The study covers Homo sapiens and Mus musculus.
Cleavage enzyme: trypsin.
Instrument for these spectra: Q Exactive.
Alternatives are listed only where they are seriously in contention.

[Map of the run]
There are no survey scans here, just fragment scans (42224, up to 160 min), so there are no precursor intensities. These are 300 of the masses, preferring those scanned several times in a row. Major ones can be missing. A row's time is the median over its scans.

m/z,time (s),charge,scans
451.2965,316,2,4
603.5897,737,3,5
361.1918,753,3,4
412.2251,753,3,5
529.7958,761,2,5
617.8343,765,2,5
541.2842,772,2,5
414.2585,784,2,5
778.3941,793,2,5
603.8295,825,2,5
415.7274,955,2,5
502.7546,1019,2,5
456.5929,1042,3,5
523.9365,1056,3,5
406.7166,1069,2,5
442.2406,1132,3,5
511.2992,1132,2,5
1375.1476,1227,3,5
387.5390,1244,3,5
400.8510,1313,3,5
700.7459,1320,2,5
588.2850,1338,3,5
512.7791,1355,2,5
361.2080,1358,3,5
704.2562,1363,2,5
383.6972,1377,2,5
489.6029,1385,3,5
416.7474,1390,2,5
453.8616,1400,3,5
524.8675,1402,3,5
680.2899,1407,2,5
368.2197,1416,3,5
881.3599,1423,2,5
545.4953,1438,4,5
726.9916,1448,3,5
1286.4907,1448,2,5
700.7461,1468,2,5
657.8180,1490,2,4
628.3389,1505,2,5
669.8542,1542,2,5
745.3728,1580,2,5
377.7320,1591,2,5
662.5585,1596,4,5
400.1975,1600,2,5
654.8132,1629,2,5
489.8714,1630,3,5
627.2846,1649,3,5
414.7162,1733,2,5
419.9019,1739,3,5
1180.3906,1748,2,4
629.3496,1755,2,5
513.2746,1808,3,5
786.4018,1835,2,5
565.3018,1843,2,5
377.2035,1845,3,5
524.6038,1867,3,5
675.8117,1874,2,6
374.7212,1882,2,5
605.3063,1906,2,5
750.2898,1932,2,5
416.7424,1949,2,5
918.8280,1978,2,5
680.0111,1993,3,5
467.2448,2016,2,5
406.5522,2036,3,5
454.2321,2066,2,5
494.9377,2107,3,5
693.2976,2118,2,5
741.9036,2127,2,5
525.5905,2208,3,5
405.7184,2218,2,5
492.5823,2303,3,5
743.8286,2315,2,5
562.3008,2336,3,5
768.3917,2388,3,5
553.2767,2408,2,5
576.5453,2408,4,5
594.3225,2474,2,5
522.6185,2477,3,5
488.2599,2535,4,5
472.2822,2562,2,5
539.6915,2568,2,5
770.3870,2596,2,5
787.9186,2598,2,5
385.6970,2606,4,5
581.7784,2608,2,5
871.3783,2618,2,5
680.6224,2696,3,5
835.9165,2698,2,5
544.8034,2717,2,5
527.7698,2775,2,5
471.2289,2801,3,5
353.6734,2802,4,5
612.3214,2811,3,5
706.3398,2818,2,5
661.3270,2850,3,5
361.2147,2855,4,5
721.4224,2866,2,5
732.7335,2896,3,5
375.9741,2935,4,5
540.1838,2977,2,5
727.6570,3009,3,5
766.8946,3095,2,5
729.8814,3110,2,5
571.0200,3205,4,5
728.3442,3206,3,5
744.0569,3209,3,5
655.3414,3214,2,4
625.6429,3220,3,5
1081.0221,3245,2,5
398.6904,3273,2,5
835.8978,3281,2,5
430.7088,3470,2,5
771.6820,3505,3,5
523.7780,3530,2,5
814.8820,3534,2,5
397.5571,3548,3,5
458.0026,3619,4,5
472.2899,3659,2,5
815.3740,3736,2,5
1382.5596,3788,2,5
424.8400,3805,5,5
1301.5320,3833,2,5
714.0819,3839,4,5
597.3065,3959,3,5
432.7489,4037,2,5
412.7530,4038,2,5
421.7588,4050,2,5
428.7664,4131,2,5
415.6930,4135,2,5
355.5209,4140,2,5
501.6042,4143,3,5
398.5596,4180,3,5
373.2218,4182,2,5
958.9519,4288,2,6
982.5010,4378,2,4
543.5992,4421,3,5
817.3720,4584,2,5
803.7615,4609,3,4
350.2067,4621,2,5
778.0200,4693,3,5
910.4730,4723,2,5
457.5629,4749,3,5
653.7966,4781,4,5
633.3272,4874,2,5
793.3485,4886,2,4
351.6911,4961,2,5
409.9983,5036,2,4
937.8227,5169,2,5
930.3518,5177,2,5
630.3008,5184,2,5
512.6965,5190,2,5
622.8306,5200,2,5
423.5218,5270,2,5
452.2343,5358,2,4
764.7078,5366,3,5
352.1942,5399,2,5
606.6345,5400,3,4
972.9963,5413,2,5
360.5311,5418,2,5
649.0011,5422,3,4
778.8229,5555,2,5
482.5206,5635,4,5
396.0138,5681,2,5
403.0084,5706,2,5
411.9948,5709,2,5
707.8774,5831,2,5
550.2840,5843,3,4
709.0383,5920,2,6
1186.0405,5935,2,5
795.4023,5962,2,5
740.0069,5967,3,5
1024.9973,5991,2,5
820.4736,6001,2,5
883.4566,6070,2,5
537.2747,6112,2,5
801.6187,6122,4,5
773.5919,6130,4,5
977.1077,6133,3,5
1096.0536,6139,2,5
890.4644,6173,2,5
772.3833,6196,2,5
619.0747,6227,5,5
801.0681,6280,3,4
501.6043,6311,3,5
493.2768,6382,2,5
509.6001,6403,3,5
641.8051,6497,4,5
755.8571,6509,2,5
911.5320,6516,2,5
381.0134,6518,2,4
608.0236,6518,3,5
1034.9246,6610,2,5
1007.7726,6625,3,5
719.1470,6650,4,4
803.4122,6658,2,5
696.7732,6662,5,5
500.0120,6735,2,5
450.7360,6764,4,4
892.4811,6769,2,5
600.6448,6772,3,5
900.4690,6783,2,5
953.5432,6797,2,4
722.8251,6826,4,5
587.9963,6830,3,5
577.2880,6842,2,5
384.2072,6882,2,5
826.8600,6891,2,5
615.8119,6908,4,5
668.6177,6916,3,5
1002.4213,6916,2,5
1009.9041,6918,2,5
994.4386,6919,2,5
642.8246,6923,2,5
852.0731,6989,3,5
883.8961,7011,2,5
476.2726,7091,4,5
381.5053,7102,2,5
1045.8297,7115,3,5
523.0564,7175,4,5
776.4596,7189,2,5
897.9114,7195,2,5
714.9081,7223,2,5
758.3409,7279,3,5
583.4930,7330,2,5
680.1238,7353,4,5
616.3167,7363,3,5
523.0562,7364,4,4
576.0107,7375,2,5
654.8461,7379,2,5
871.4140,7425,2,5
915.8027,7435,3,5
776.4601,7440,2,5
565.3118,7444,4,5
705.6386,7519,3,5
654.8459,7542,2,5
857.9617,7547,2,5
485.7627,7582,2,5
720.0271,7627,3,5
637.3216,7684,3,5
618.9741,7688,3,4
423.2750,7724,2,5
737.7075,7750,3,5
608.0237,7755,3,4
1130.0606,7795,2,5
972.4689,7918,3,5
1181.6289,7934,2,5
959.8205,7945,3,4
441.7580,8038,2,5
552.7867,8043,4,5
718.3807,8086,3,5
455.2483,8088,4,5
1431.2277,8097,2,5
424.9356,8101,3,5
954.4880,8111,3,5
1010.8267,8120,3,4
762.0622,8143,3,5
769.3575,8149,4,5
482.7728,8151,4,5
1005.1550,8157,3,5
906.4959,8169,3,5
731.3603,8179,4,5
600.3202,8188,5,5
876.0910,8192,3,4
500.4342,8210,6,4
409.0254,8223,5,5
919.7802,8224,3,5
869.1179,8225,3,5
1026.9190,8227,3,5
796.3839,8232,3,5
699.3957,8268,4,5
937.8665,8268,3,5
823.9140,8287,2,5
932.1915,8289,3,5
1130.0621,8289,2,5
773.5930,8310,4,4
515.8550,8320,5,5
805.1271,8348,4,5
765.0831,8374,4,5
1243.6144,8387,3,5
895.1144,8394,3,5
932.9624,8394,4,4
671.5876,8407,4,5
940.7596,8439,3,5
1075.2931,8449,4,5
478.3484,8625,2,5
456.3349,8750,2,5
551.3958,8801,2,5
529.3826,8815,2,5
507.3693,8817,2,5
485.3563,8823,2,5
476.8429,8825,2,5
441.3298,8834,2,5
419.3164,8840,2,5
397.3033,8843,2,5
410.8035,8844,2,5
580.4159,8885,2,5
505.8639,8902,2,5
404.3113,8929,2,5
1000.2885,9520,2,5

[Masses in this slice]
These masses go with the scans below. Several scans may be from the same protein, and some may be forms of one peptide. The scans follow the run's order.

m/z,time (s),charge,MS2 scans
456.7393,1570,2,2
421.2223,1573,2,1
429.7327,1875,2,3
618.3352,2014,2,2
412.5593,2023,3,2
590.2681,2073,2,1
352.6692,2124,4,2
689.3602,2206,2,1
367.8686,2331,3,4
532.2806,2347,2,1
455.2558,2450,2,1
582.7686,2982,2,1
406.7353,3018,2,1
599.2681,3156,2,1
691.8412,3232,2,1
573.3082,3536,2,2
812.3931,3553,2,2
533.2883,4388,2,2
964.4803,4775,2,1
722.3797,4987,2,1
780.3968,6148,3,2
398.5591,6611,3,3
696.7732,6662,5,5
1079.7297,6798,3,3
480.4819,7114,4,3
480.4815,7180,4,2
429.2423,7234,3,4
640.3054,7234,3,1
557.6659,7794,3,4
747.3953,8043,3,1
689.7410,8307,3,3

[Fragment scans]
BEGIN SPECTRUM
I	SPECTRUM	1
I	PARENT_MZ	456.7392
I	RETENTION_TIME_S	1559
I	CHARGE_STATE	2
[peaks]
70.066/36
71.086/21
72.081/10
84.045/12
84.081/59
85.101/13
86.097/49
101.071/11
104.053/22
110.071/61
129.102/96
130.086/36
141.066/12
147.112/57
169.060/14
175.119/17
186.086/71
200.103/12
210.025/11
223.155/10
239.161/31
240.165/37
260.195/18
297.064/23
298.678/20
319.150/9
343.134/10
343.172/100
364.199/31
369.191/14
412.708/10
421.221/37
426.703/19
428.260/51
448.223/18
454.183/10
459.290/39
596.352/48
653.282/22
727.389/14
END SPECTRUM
Candidate sequences:
- ANMHAQIK (high)
Identified fragments: y1 = 147.112, y2 = 260.195, y4 = 459.290, y5 = 596.352, y5^2 = 298.678, y6 = 727.389, y6^2 = 364.199, y7^2 = 421.221, b2 = 186.086, b4 = 454.183, b6 = 653.282, y1-18 = 129.102, y1-17 = 130.086, y7-17^2 = 412.708, b2-17 = 169.060, precursor-17^2 = 448.223, int. AQ = 200.103, Imm-Q-17 = 84.045, Imm-K-17 = 84.081, Imm-L/I = 86.097, Imm-Q = 101.071, Imm-M = 104.053, Imm-H = 110.071

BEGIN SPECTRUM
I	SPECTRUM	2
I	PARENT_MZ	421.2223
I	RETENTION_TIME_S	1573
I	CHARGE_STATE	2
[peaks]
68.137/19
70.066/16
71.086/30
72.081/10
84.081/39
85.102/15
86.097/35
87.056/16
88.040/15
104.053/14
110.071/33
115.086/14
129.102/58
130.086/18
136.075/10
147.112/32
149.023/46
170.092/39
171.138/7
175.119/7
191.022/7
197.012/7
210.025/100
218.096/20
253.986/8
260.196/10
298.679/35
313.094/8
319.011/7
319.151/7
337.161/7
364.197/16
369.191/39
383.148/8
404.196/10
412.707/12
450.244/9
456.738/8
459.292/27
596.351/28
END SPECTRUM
Relative to scan 1, the neutral mass is about 71.03 Da lighter. Shared peaks include scan 1's y1, y2, y4, y5, y5^2 and y6^2. Moved by the same mass: scan 1's b4 to 383.148 (b3 here).
Candidate sequences:
- NMHAQIK (high)
Identified fragments: y1 = 147.112, y2 = 260.196, y4 = 459.292, y5 = 596.351, y5^2 = 298.679, y6^2 = 364.197, b3 = 383.148, y1-18 = 129.102, y1-17 = 130.086, a1 = 87.056, a2 = 218.096, precursor-17^2 = 412.707, int. HAQ = 337.161, int. HAQI = 450.244, Imm-K-17 = 84.081, Imm-L/I = 86.097, Imm-M = 104.053, Imm-H = 110.071

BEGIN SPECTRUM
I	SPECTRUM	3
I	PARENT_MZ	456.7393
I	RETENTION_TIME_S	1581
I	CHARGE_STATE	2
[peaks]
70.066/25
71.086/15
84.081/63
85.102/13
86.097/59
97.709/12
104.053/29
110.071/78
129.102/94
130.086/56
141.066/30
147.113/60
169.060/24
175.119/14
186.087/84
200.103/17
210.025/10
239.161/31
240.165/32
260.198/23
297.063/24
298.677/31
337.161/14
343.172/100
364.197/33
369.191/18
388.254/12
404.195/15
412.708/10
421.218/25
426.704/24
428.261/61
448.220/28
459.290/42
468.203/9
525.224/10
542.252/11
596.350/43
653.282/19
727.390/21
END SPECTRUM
The same precursor as scan 1 and at about the same time. Shared peaks include that scan's y1, y2, y4, y5, y5^2, y6, y6^2 and y7^2.
Candidate sequences:
- ANMHAQIK (high)
Identified fragments: y1 = 147.113, y2 = 260.198, y3 = 388.254, y4 = 459.290, y5 = 596.350, y5^2 = 298.677, y6 = 727.390, y6^2 = 364.197, y7^2 = 421.218, b2 = 186.087, b5 = 525.224, b6 = 653.282, y1-18 = 129.102, y1-17 = 130.086, y7-17^2 = 412.708, b2-17 = 169.060, precursor-17^2 = 448.220, int. AQ = 200.103, int. HAQ = 337.161, int. MHAQ = 468.203, Imm-K-17 = 84.081, Imm-L/I = 86.097, Imm-M = 104.053, Imm-H = 110.071

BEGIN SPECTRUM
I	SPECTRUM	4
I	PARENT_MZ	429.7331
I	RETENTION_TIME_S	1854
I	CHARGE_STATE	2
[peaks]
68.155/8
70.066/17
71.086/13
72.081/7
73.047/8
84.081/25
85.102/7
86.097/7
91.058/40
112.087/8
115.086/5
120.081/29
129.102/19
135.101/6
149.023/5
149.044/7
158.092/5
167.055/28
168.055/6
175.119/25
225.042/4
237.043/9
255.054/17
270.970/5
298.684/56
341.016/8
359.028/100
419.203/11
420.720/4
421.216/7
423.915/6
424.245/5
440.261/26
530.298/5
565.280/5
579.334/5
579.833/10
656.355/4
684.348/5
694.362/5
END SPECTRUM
Candidate sequences:
- FDRPPAR (fairly high)
Identified fragments: y1 = 175.119, y4 = 440.261, y5^2 = 298.684, b3 = 419.203, b6 = 684.348, y1-17 = 158.092, y5-17 = 579.334, y6-17 = 694.362, a6 = 656.355, precursor-17^2 = 421.216, Imm-P = 70.066, Imm-R-17 = 112.087, Imm-F = 120.081

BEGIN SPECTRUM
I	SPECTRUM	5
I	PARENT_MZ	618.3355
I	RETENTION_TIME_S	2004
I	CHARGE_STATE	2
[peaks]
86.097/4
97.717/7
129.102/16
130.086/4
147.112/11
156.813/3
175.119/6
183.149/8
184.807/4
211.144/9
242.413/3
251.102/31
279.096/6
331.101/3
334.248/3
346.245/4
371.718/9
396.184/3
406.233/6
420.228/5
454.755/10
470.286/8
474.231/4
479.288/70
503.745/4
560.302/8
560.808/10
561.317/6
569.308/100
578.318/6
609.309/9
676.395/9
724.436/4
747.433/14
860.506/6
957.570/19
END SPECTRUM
Candidate sequences:
- DYPLASKDAKK (high)
Identified fragments: y1 = 147.112, y3 = 346.245, y6 = 676.395, y7 = 747.433, y9 = 957.570, y9^2 = 479.288, b2 = 279.096, y1-18 = 129.102, y1-17 = 130.086, y9-18^2 = 470.286, a2 = 251.102, int. PL-28 = 183.149, int. PL = 211.144, Imm-L/I = 86.097

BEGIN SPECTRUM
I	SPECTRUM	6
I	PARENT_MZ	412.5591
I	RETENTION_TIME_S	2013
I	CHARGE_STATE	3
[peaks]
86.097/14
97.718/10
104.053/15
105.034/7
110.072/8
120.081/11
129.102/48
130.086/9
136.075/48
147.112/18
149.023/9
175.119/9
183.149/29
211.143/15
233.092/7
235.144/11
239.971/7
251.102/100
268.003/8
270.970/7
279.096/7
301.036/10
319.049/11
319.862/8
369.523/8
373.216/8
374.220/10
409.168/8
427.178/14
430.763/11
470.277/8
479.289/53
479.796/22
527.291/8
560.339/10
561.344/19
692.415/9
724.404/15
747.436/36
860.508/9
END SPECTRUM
Same neutral mass as scan 5, in a different charge state and at about the same time. Shared peaks include scan 5's b2, y1, y7 and y9^2.
Candidate sequences:
- DYPLASKDAKK (fairly high)
Identified fragments: y1 = 147.112, y7 = 747.436, y7^2 = 374.220, y8^2 = 430.763, y9^2 = 479.289, y9^3 = 319.862, b2 = 279.096, y1-18 = 129.102, y1-17 = 130.086, a2 = 251.102, int. PL-28 = 183.149, int. PL = 211.143, Imm-L/I = 86.097, Imm-Y = 136.075

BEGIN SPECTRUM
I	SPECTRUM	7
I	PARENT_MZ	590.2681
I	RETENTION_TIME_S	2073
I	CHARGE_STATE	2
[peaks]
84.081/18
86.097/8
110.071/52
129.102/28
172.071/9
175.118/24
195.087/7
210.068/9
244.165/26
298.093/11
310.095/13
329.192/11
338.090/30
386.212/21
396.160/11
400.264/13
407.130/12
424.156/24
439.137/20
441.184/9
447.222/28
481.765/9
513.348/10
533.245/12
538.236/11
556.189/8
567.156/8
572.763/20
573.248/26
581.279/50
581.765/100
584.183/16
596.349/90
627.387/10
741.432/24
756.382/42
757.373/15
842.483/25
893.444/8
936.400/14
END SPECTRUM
Candidate sequences:
- NGDHC[Carbamidomethyl]PLGPGR (high)
Identified fragments: y1 = 175.118, y3 = 329.192, y4 = 386.212, y6 = 596.349, y7 = 756.382, y8 = 893.444, y8^2 = 447.222, y10^2 = 533.245, b2 = 172.071, b4 = 424.156, b5 = 584.183, b4-17 = 407.130, b5-17 = 567.156, a4 = 396.160, a5 = 556.189, int. HC[Carbamidomethyl] = 298.093, Imm-L/I = 86.097, Imm-H = 110.071

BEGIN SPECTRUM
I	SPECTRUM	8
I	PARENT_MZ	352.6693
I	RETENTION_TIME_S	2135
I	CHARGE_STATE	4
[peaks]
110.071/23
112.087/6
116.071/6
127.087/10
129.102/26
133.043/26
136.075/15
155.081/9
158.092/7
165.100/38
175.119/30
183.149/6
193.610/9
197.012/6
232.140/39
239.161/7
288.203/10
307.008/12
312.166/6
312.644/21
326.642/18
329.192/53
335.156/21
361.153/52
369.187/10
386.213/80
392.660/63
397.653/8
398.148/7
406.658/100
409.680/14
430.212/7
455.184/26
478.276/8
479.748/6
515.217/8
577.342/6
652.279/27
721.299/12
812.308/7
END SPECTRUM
Against scan 7, this peptide measures about 228.13 Da heavier. The peaks in common include scan 7's y1, y3 and y4. Shifted by that mass: that scan's b4 to 652.279 (b6 here), b5 to 812.308 (b7 here).
Candidate sequences:
- ARN[Deamidated]GDHC[Carbamidomethyl]PLGPGR (fairly high)
Identified fragments: y1 = 175.119, y2 = 232.140, y3 = 329.192, y3^2 = 165.100, y4 = 386.213, y4^2 = 193.610, b5 = 515.217, b6 = 652.279, b6^2 = 326.642, b7 = 812.308, b7^2 = 406.658, b8^2 = 455.184, y1-17 = 158.092, y3-17 = 312.166, y4-17 = 369.187, b7-18^2 = 397.653, b7-17^2 = 398.148, int. GP-28 = 127.087, int. GP = 155.081, Imm-H = 110.071, Imm-R-17 = 112.087, Imm-C(cam) = 133.043

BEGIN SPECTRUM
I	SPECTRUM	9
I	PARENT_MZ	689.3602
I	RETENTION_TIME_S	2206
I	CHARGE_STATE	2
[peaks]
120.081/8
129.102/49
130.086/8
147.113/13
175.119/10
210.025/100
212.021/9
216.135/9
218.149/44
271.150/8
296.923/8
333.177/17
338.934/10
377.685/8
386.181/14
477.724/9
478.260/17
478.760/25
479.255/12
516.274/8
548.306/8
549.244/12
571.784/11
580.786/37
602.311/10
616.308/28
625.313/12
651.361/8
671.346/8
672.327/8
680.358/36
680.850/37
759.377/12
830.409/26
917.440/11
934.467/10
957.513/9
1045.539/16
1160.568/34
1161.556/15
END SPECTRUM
Candidate sequences:
- NRDYPLASKDAK (high)
Identified fragments: y1 = 147.113, y2 = 218.149, y3 = 333.177, y5 = 548.306, b2 = 271.150, b3 = 386.181, b4 = 549.244, b6 = 759.377, b7 = 830.409, b8 = 917.440, b9 = 1045.539, b10 = 1160.568, b10^2 = 580.786, b11^2 = 616.308, y1-18 = 129.102, y1-17 = 130.086, y6-17 = 602.311, b10-18^2 = 571.784, precursor-18^2 = 680.358, precursor-17^2 = 680.850, int. SK = 216.135

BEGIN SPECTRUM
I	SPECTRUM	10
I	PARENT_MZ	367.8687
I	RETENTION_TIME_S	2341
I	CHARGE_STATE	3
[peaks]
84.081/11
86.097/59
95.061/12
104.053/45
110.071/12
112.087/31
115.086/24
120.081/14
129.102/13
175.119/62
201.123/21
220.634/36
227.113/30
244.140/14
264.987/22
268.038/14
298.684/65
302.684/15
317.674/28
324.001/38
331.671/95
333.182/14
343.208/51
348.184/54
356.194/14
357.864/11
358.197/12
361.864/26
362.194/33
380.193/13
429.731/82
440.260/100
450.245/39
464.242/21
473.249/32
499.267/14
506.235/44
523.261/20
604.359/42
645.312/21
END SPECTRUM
Compared with scan 4, this peptide measures about 243.13 Da heavier. The peaks in common include that scan's y1, y4 and y5^2.
Candidate sequences:
- SRFDRPPAR (high)
Identified fragments: y1 = 175.119, y3 = 343.208, y4 = 440.260, y4^2 = 220.634, y5^2 = 298.684, y6^2 = 356.194, y7^2 = 429.731, b2 = 244.140, b4 = 506.235, b5^2 = 331.671, b8^2 = 464.242, y8-17^2 = 499.267, b2-17 = 227.113, b5-17 = 645.312, precursor-18^3 = 361.864, precursor-17^3 = 362.194, Imm-R-17 = 112.087, Imm-F = 120.081

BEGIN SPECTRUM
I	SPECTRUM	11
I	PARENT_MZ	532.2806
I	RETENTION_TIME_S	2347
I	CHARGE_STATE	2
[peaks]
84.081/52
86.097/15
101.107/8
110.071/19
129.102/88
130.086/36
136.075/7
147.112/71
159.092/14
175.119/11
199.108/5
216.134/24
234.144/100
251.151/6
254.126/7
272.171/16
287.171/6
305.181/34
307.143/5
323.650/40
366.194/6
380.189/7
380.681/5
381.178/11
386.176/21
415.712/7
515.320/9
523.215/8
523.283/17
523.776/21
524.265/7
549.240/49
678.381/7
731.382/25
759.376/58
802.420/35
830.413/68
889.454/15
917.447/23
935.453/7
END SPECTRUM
Against scan 9, the neutral mass is about 314.16 Da lighter. The peaks in common include scan 9's b3, b4, b6, b7, b8 and y1. Shifted by that mass: scan 9's y5 to 234.144 (y2 here).
Candidate sequences:
- NRDYPLASK (high)
Identified fragments: y1 = 147.112, y2 = 234.144, y3 = 305.181, y5 = 515.320, y6 = 678.381, b3 = 386.176, b4 = 549.240, b5^2 = 323.650, b6 = 759.376, b6^2 = 380.189, b7 = 830.413, b7^2 = 415.712, b8 = 917.447, y1-18 = 129.102, y1-17 = 130.086, y2-18 = 216.134, y3-18 = 287.171, b2-17 = 254.126, a6 = 731.382, a7 = 802.420, a8 = 889.454, Imm-K-17 = 84.081, Imm-L/I = 86.097, Imm-K = 101.107, Imm-Y = 136.075

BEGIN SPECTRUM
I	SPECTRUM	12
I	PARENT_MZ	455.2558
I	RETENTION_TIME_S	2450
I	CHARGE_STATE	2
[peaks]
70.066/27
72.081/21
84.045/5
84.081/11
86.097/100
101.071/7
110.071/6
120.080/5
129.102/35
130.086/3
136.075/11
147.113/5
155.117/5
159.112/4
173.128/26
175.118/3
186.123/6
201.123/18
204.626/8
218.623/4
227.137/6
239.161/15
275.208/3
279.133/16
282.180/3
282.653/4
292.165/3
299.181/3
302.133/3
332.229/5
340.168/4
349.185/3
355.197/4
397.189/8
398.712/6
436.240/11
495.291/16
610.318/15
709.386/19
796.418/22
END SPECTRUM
Candidate sequences:
- LSVDYGKK (high)
Identified fragments: y1 = 147.113, y2 = 275.208, y3 = 332.229, y4 = 495.291, y5 = 610.318, y6 = 709.386, y6^2 = 355.197, y7 = 796.418, y7^2 = 398.712, b2 = 201.123, y1-18 = 129.102, y1-17 = 130.086, b3-18 = 282.180, a2 = 173.128, int. GK = 186.123, int. SVD = 302.133, int. YGK = 349.185, Imm-V = 72.081, Imm-K-17 = 84.081, Imm-L/I = 86.097, Imm-Y = 136.075

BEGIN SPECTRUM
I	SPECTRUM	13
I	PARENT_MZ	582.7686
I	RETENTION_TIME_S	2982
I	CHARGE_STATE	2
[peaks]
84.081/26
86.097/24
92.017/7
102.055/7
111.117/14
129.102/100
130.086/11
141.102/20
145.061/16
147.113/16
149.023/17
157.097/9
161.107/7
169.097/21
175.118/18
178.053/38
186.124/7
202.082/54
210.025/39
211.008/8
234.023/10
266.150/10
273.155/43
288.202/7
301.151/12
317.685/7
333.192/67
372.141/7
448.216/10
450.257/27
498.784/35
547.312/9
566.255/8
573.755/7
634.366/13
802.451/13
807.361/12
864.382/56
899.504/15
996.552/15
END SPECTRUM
Candidate sequences:
- SGGVGGSNTN[Deamidated]WK (fairly high)
Identified fragments: y1 = 147.113, y2 = 333.192, y3 = 448.216, y7 = 807.361, y8 = 864.382, b2 = 145.061, b3 = 202.082, b4 = 301.151, y1-18 = 129.102, y1-17 = 130.086, a4 = 273.155, Imm-K-17 = 84.081

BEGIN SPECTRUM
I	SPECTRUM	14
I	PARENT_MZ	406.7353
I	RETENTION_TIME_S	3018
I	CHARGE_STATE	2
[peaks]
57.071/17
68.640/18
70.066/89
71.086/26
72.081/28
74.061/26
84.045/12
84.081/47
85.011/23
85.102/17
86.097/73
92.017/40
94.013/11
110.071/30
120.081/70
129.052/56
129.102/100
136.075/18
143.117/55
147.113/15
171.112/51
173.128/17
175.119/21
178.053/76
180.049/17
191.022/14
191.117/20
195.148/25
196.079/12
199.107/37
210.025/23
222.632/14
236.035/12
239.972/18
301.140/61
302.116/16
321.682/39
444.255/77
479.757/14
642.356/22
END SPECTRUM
Candidate sequences: no reliable match

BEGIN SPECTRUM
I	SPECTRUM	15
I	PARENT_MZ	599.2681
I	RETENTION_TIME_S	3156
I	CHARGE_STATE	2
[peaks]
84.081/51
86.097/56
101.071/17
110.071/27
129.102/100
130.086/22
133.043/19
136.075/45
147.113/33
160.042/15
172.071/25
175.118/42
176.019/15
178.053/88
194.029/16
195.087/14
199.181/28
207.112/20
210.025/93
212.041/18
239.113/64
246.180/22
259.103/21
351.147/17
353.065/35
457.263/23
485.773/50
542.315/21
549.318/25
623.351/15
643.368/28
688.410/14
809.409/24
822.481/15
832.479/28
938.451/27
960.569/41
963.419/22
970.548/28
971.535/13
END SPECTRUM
Candidate sequences:
- YAC[Carbamidomethyl]C[Carbamidomethyl]PGWKR (fairly high)
Identified fragments: y1 = 175.118, y5 = 643.368, y7 = 963.419, a2 = 207.112, Imm-K-17 = 84.081, Imm-C(cam) = 133.043, Imm-Y = 136.075

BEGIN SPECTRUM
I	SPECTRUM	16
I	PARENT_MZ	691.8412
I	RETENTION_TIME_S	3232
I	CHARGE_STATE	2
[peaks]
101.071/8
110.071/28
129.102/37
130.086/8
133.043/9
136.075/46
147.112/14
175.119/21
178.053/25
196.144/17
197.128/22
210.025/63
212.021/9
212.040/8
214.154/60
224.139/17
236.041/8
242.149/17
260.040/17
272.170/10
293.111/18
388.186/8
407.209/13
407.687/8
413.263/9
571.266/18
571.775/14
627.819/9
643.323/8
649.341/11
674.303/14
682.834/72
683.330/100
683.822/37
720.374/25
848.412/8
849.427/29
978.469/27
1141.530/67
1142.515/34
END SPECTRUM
Candidate sequences:
- QIYEEANKTMR (high)
Identified fragments: y1 = 175.119, y3 = 407.209, y5 = 649.341, y6 = 720.374, y7 = 849.427, y8 = 978.469, y9 = 1141.530, y9^2 = 571.266, y10^2 = 627.819, b2 = 242.149, b2-18 = 224.139, b3-17 = 388.186, a1 = 101.071, a2 = 214.154, precursor-18^2 = 682.834, precursor-17^2 = 683.330, int. YE = 293.111, Imm-Y = 136.075

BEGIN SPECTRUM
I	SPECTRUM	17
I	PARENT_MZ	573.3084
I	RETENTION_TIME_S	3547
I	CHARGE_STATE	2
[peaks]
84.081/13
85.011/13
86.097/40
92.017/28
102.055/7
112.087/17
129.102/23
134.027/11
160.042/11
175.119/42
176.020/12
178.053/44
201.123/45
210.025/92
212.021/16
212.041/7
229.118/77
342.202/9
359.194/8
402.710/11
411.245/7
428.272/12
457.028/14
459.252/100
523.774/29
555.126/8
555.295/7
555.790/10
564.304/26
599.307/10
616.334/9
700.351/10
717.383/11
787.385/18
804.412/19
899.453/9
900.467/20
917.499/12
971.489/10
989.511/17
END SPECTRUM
Candidate sequences:
- VELSTGMPRR (high)
Identified fragments: y1 = 175.119, y3 = 428.272, y5 = 616.334, y6 = 717.383, y6^2 = 359.194, y7 = 804.412, y7^2 = 402.710, y8 = 917.499, y8^2 = 459.252, y9^2 = 523.774, b2 = 229.118, b3 = 342.202, b9 = 971.489, y3-17 = 411.245, y5-17 = 599.307, y6-17 = 700.351, y7-17 = 787.385, y8-17 = 900.467, a2 = 201.123, precursor-18^2 = 564.304, Imm-L/I = 86.097, Imm-E = 102.055, Imm-R-17 = 112.087

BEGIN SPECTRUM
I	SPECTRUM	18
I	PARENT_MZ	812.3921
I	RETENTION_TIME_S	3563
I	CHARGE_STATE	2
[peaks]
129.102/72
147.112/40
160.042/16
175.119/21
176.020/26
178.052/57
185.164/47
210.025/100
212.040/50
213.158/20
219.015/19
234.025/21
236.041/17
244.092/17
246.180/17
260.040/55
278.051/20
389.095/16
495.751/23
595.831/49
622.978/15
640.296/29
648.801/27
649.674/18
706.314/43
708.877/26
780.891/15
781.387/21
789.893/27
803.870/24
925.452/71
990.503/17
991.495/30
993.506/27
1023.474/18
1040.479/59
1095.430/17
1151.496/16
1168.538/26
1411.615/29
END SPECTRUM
Candidate sequences:
- VIDQQN[Deamidated]GLYRC[Carbamidomethyl]EK (high)
Identified fragments: y1 = 147.112, y7 = 925.452, y8 = 1040.479, y9 = 1168.538, y10^2 = 648.801, y11 = 1411.615, y11^2 = 706.314, b2 = 213.158, y1-18 = 129.102, a2 = 185.164, precursor-17^2 = 803.870

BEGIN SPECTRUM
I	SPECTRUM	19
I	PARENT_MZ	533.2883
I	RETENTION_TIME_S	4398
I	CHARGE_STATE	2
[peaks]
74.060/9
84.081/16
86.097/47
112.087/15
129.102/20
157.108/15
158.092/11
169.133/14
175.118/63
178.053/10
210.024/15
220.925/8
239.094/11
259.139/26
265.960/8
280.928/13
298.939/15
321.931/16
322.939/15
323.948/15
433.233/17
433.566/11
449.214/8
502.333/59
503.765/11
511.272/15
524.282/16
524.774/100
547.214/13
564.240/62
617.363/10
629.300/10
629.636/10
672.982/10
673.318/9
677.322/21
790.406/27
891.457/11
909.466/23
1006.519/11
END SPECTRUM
Candidate sequences:
- RYEDLLTR (high)
Identified fragments: y1 = 175.118, y4 = 502.333, y5 = 617.363, y7 = 909.466, b3 = 449.214, b4 = 564.240, b5 = 677.322, b6 = 790.406, b7 = 891.457, y1-18 = 157.108, y1-17 = 158.092, y2-17 = 259.139, b4-17 = 547.214, precursor-18^2 = 524.282, precursor-17^2 = 524.774, Imm-T = 74.060, Imm-L/I = 86.097, Imm-R-17 = 112.087

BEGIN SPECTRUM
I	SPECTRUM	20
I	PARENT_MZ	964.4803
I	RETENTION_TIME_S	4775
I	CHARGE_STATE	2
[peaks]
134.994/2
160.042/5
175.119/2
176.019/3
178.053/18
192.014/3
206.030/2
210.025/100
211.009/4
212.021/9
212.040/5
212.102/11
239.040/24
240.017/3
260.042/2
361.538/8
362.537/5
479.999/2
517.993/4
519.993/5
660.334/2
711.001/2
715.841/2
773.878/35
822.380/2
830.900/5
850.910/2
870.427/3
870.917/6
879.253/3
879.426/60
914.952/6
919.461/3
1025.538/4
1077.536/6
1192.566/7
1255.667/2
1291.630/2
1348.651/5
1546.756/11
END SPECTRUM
Candidate sequences:
- VAPNPTGVDSAMKEEVQR (high)
Identified fragments: y1 = 175.119, y5 = 660.334, y7 = 919.461, y9 = 1077.536, y10 = 1192.566, y11 = 1291.630, y12 = 1348.651, y14 = 1546.756, y14^2 = 773.878, y15^2 = 830.900, y16^2 = 879.426, y17^2 = 914.952, y15-17^2 = 822.380, y16-18^2 = 870.427, y16-17^2 = 870.917, int. PN = 212.102

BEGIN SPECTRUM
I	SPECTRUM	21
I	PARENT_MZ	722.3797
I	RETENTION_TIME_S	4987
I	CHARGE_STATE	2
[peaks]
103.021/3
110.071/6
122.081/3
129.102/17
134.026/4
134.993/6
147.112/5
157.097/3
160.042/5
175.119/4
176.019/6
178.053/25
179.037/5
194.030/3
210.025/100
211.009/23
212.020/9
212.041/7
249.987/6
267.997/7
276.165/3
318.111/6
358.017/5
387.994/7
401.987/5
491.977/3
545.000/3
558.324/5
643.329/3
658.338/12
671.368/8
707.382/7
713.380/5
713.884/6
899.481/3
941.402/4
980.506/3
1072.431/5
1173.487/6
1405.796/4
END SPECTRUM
Candidate sequences:
- AMDVKLDPALQDK (fairly high)
Identified fragments: y1 = 147.112, y6 = 671.368, y8 = 899.481, b3 = 318.111, y1-18 = 129.102, precursor-18^2 = 713.380, precursor-18^2 iso1 = 713.884

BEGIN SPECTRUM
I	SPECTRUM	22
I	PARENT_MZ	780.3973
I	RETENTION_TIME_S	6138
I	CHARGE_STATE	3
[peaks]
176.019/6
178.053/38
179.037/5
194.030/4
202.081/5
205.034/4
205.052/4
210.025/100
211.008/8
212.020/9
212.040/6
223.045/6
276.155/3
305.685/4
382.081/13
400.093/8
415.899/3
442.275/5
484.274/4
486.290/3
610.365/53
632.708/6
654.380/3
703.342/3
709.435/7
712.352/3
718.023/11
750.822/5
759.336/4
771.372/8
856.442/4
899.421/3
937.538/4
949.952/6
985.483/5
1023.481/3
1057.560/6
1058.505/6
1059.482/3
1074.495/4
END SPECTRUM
Candidate sequences:
- LRANQSWEDSNTDLVPAPAVR (fairly high)
Identified fragments: y4 = 442.275, y6 = 610.365, y6^2 = 305.685, y7 = 709.435, y9 = 937.538, b7 = 856.442, b8 = 985.483, b13^2 = 759.336, b13-17^2 = 750.822

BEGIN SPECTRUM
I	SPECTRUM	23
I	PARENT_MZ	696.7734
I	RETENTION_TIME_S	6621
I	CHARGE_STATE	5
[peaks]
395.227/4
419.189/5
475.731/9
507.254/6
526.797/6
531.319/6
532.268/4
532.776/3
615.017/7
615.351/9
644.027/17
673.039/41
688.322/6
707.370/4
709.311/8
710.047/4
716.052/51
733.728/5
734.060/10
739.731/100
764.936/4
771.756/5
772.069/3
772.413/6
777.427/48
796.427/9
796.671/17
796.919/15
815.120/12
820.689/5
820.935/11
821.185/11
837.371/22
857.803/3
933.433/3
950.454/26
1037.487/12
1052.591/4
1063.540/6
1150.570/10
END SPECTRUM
Candidate sequences:
- LSPPPSQSDQLLAESSSARPQLELHLRPQAAR (fairly high)
Identified fragments: y9^2 = 531.319, y13^2 = 764.936, y16^3 = 615.017, y17^3 = 644.027, y18^3 = 673.039, y19^3 = 716.052, y20^3 = 739.731, y21^3 = 777.427, y22^3 = 815.120, y23^3 = 857.803, b4 = 395.227, b7 = 707.370, b10 = 1037.487, b11 = 1150.570, int. PPPSQ = 507.254, y16^3 iso1 = 615.351

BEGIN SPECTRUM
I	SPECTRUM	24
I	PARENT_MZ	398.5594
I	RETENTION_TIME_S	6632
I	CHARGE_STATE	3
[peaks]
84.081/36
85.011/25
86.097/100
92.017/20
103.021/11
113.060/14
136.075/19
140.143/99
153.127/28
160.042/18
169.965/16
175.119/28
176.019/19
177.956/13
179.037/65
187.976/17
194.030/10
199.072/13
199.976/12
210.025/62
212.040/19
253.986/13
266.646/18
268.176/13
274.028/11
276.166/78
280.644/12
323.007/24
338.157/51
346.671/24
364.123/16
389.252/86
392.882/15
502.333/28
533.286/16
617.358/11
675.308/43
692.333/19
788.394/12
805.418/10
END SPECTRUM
Relative to scan 19, the neutral mass is about 128.09 Da heavier. Shared peaks include that scan's y1, y4 and y5. Shifted by that mass: scan 19's b4 to 692.333 (b5 here), b5 to 805.418 (b6 here).
Candidate sequences:
- KRYEDLLTR (high)
Identified fragments: y1 = 175.119, y2 = 276.166, y3 = 389.252, y4 = 502.333, y5 = 617.358, y8^2 = 533.286, b5 = 692.333, b5^2 = 346.671, b6 = 805.418, b2-17 = 268.176, b4-17^2 = 280.644, b5-17 = 675.308, b5-17^2 = 338.157, b6-17 = 788.394, precursor-17^3 = 392.882, Imm-K-17 = 84.081, Imm-L/I = 86.097, Imm-Y = 136.075

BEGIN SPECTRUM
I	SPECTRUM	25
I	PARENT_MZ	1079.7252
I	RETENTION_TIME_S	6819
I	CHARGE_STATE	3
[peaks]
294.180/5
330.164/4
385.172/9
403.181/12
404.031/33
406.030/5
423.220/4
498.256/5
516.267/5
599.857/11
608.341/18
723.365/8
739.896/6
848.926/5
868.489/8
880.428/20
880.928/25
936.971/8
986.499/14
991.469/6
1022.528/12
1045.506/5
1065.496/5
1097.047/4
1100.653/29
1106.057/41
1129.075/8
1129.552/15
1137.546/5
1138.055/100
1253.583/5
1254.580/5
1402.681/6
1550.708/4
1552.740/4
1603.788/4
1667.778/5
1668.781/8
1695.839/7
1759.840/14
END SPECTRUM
Candidate sequences: no reliable match

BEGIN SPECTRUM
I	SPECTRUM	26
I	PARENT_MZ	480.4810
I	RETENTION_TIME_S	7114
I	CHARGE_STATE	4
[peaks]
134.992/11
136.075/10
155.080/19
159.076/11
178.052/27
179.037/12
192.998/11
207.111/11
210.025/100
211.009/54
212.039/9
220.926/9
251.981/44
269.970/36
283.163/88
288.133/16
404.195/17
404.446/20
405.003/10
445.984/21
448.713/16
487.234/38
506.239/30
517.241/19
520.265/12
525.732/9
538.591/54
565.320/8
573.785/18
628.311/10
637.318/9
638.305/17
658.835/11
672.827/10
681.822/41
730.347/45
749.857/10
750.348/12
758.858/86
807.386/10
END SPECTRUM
Candidate sequences:
- ASFPGPSELHSEDSRFR (high)
Identified fragments: y4 = 565.320, y4^2 = 283.163, y7^2 = 448.713, y8^2 = 517.241, y9^2 = 573.785, y10^2 = 638.305, y11^2 = 681.822, y12^2 = 730.347, y12^3 = 487.234, y13^2 = 758.858, y13^3 = 506.239, y14^2 = 807.386, y14^3 = 538.591, y14^4 = 404.195, b2 = 159.076, y13-18^2 = 749.857, y13-17^2 = 750.348, b3-18 = 288.133, int. PG = 155.080, y14^4 iso1 = 404.446

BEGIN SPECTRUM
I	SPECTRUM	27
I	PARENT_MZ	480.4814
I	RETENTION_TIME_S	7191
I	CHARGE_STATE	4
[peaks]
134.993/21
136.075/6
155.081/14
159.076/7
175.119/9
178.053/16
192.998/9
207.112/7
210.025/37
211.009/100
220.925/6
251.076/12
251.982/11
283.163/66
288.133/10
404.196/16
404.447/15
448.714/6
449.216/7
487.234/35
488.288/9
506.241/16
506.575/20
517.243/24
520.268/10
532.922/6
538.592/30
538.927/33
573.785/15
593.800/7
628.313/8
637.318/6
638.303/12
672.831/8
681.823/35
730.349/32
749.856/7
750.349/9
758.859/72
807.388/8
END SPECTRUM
The same precursor as scan 26. Shared peaks include that scan's y11^2, y12^2, y12^3, y13^2, y13^3, y14^2, y14^3 and y14^4.
Candidate sequences:
- ASFPGPSELHSEDSRFR (high)
Identified fragments: y1 = 175.119, y4^2 = 283.163, y7^2 = 448.714, y8^2 = 517.243, y9^2 = 573.785, y10^2 = 638.303, y11^2 = 681.823, y12^2 = 730.349, y12^3 = 487.234, y13^2 = 758.859, y13^3 = 506.241, y14^2 = 807.388, y14^3 = 538.592, y14^4 = 404.196, b2 = 159.076, y13-18^2 = 749.856, y13-17^2 = 750.349, b3-18 = 288.133, int. PG = 155.081, y14^4 iso1 = 404.447, y7^2 iso1 = 449.216, y13^3 iso1 = 506.575, y14^3 iso1 = 538.927

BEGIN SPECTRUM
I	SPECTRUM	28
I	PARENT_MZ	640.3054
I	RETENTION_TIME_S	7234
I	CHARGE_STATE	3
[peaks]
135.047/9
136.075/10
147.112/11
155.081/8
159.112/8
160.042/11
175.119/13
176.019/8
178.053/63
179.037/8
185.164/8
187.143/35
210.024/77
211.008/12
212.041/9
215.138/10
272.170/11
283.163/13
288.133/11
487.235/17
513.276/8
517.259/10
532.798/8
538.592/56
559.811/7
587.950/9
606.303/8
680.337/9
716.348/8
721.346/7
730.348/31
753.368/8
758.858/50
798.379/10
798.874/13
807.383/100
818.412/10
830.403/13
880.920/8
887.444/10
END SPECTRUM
Same neutral mass as scan 26, in a different charge state, but 2 min later. Shared peaks include that scan's y4^2, y12^2, y13^2, y14^2 and y14^3.
Candidate sequences:
- ASFPGPSELHSEDSRFR (fairly high)
Identified fragments: y1 = 175.119, y4^2 = 283.163, y12^2 = 730.348, y13^2 = 758.858, y14^2 = 807.383, y14^3 = 538.592, y15^2 = 880.920, y12-18^2 = 721.346, y14-18^2 = 798.379, y14-17^2 = 798.874, b3-18 = 288.133

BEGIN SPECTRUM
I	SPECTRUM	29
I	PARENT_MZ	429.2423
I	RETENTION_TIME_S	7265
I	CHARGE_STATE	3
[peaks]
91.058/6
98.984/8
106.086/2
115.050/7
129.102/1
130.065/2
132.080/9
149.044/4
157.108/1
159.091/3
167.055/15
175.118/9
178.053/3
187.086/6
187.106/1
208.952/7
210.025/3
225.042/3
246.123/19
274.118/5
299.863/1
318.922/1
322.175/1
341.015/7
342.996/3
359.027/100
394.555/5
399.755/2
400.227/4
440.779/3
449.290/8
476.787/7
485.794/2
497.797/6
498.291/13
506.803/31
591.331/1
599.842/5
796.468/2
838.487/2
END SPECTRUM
Candidate sequences:
- SWDVTRPLRR (high)
Identified fragments: y1 = 175.118, y6^2 = 399.755, y7^2 = 449.290, y7^3 = 299.863, y8^2 = 506.803, y9^2 = 599.842, y9^3 = 400.227, b2 = 274.118, y1-18 = 157.108, y7-17^2 = 440.779, y8-18^2 = 497.797, y8-17^2 = 498.291, y9-17^2 = 591.331, a2 = 246.123, Imm-W = 159.091

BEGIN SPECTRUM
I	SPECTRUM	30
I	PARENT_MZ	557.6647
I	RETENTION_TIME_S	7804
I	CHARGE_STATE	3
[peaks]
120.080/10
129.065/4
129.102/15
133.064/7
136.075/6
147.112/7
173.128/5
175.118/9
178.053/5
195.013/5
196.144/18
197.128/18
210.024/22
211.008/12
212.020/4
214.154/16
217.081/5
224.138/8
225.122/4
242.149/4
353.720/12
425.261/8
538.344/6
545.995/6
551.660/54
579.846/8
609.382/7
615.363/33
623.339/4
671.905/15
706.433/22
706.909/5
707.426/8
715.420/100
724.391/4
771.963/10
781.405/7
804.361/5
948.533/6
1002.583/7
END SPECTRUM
Candidate sequences:
- QLSLARPQAPALHLR (high)
Identified fragments: y1 = 175.118, y3 = 425.261, y4 = 538.344, y5 = 609.382, y6 = 706.433, y6^2 = 353.720, y9 = 1002.583, y10^2 = 579.846, y11^2 = 615.363, y12^2 = 671.905, y13^2 = 715.420, y14^2 = 771.963, b2 = 242.149, y13-17^2 = 706.909, b2-18 = 224.138, b2-17 = 225.122, a2 = 214.154, precursor-18^3 = 551.660

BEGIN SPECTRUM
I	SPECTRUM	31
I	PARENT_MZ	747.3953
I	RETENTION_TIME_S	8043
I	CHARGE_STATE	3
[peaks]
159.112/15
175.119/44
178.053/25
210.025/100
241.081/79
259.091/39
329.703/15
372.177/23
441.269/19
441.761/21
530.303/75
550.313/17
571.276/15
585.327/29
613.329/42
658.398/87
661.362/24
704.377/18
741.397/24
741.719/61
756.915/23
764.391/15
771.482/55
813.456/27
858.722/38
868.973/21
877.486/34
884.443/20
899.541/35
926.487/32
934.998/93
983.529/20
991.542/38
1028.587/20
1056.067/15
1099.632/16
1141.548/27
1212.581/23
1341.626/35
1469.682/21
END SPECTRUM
Candidate sequences:
- [Acetyl]-SELDQLRQEAEQLKNQIR (high)
Identified fragments: y1 = 175.119, y4 = 530.303, y5 = 658.398, y5^2 = 329.703, y6 = 771.482, y7 = 899.541, y8 = 1028.587, y9^2 = 550.313, y12^2 = 756.915, y13^2 = 813.456, y14^2 = 877.486, y15^2 = 934.998, y16^2 = 991.542, y16^3 = 661.362, y17^2 = 1056.067, y17^3 = 704.377, b2 = 259.091, b3 = 372.177, b7 = 884.443, b9 = 1141.548, b9^2 = 571.276, b10 = 1212.581, b11 = 1341.626, b12 = 1469.682, y7-17^2 = 441.761, y14-17^2 = 868.973, y15-17^2 = 926.487, b2-18 = 241.081, precursor-17^3 = 741.719

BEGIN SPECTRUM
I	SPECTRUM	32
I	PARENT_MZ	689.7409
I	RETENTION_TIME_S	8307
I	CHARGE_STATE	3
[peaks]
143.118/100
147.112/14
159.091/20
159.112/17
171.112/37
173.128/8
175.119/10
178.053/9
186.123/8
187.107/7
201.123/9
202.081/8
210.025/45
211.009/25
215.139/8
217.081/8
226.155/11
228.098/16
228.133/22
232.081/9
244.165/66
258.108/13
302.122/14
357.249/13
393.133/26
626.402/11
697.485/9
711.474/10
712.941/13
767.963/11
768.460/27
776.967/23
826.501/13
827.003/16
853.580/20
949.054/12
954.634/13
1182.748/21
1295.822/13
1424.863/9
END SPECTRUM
Candidate sequences:
- GLGSTVQEIDLTGVKLVLPK (high)
Identified fragments: y1 = 147.112, y2 = 244.165, y3 = 357.249, y8 = 853.580, y9 = 954.634, y11 = 1182.748, y12 = 1295.822, y13 = 1424.863, y13^2 = 712.941, y14^2 = 776.967, y15^2 = 826.501, y18^2 = 949.054, b2 = 171.112, b3 = 228.133, y2-18 = 226.155, y14-18^2 = 767.963, y14-17^2 = 768.460, a2 = 143.118, int. TV-28 = 173.128, int. TV = 201.123, int. LT = 215.139, int. QE = 258.108, y15^2 iso1 = 827.003

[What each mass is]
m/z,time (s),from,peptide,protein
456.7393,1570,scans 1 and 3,ANMHAQIK,GDF15
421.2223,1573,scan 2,NMHAQIK,GDF15
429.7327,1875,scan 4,FDRPPAR,SRSF7
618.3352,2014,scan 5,DYPLASKDAKK,IMPDH2
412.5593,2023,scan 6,DYPLASKDAKK,IMPDH2
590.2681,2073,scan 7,NGDHC[Carbamidomethyl]PLGPGR,GDF15
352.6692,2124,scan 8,ARN[Deamidated]GDHC[Carbamidomethyl]PLGPGR,GDF15
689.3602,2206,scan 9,NRDYPLASKDAK,IMPDH2
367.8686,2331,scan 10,SRFDRPPAR,SRSF7
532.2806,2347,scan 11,NRDYPLASK,IMPDH2 (or a close relative)
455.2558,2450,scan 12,LSVDYGKK,TUBA1B (or a close relative)
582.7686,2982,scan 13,SGGVGGSNTN[Deamidated]WK,RPA1
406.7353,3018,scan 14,unlabelled,-
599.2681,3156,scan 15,YAC[Carbamidomethyl]C[Carbamidomethyl]PGWKR,EGFL7
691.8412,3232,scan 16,QIYEEANKTMR,CRNKL1
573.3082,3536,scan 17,VELSTGMPRR,SRSF7
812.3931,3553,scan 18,VIDQQN[Deamidated]GLYRC[Carbamidomethyl]EK,RPA1
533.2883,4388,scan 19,RYEDLLTR,GDF15
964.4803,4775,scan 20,VAPNPTGVDSAMKEEVQR,EGFL7
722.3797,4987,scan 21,AMDVKLDPALQDK,GLG1
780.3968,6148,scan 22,LRANQSWEDSNTDLVPAPAVR,GDF15
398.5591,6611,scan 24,KRYEDLLTR,GDF15
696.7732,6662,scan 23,LSPPPSQSDQLLAESSSARPQLELHLRPQAAR,GDF15
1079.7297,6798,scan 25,unlabelled,-
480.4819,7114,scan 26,ASFPGPSELHSEDSRFR,GDF15
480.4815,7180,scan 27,ASFPGPSELHSEDSRFR,GDF15
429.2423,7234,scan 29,SWDVTRPLRR,GDF15
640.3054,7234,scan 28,ASFPGPSELHSEDSRFR,GDF15
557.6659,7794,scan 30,QLSLARPQAPALHLR,GDF15
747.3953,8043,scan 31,[Acetyl]-SELDQLRQEAEQLKNQIR,GNB1
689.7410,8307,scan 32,GLGSTVQEIDLTGVKLVLPK,ISOC1

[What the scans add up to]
- Scans 1, 2, 3, 7, 8, 19, 22, 23, 24, 26, 27, 28, 29 and 30: 11 peptides of Growth/differentiation factor 15 (GDF15, Q99988). These scans cover residues 38-54, 58-87, 134-190, 197-209 and 251-258 of its 308 residues.
- Scans 4, 10 and 17: 3 peptides of Serine/arginine-rich splicing factor 7 (SRSF7, Q16629). These scans cover residues 79-97 of its 238 residues.
- Scans 5, 6, 9 and 11: 3 peptides of Inosine-5'-monophosphate dehydrogenase 2 (IMPDH2, P12268). These scans cover residues 230-242 of its 514 residues. 1 of the peptides could also come from a close relative.
- Scans 13 and 18: 2 peptides of Replication protein A 70 kDa DNA-binding subunit (RPA1, P27694). These scans cover residues 432-443 and 490-502 of its 616 residues.
- Scans 15 and 20: 2 peptides of Epidermal growth factor-like protein 7 (EGFL7, Q9UHF1). These scans cover residues 86-94 and 185-202 of its 273 residues.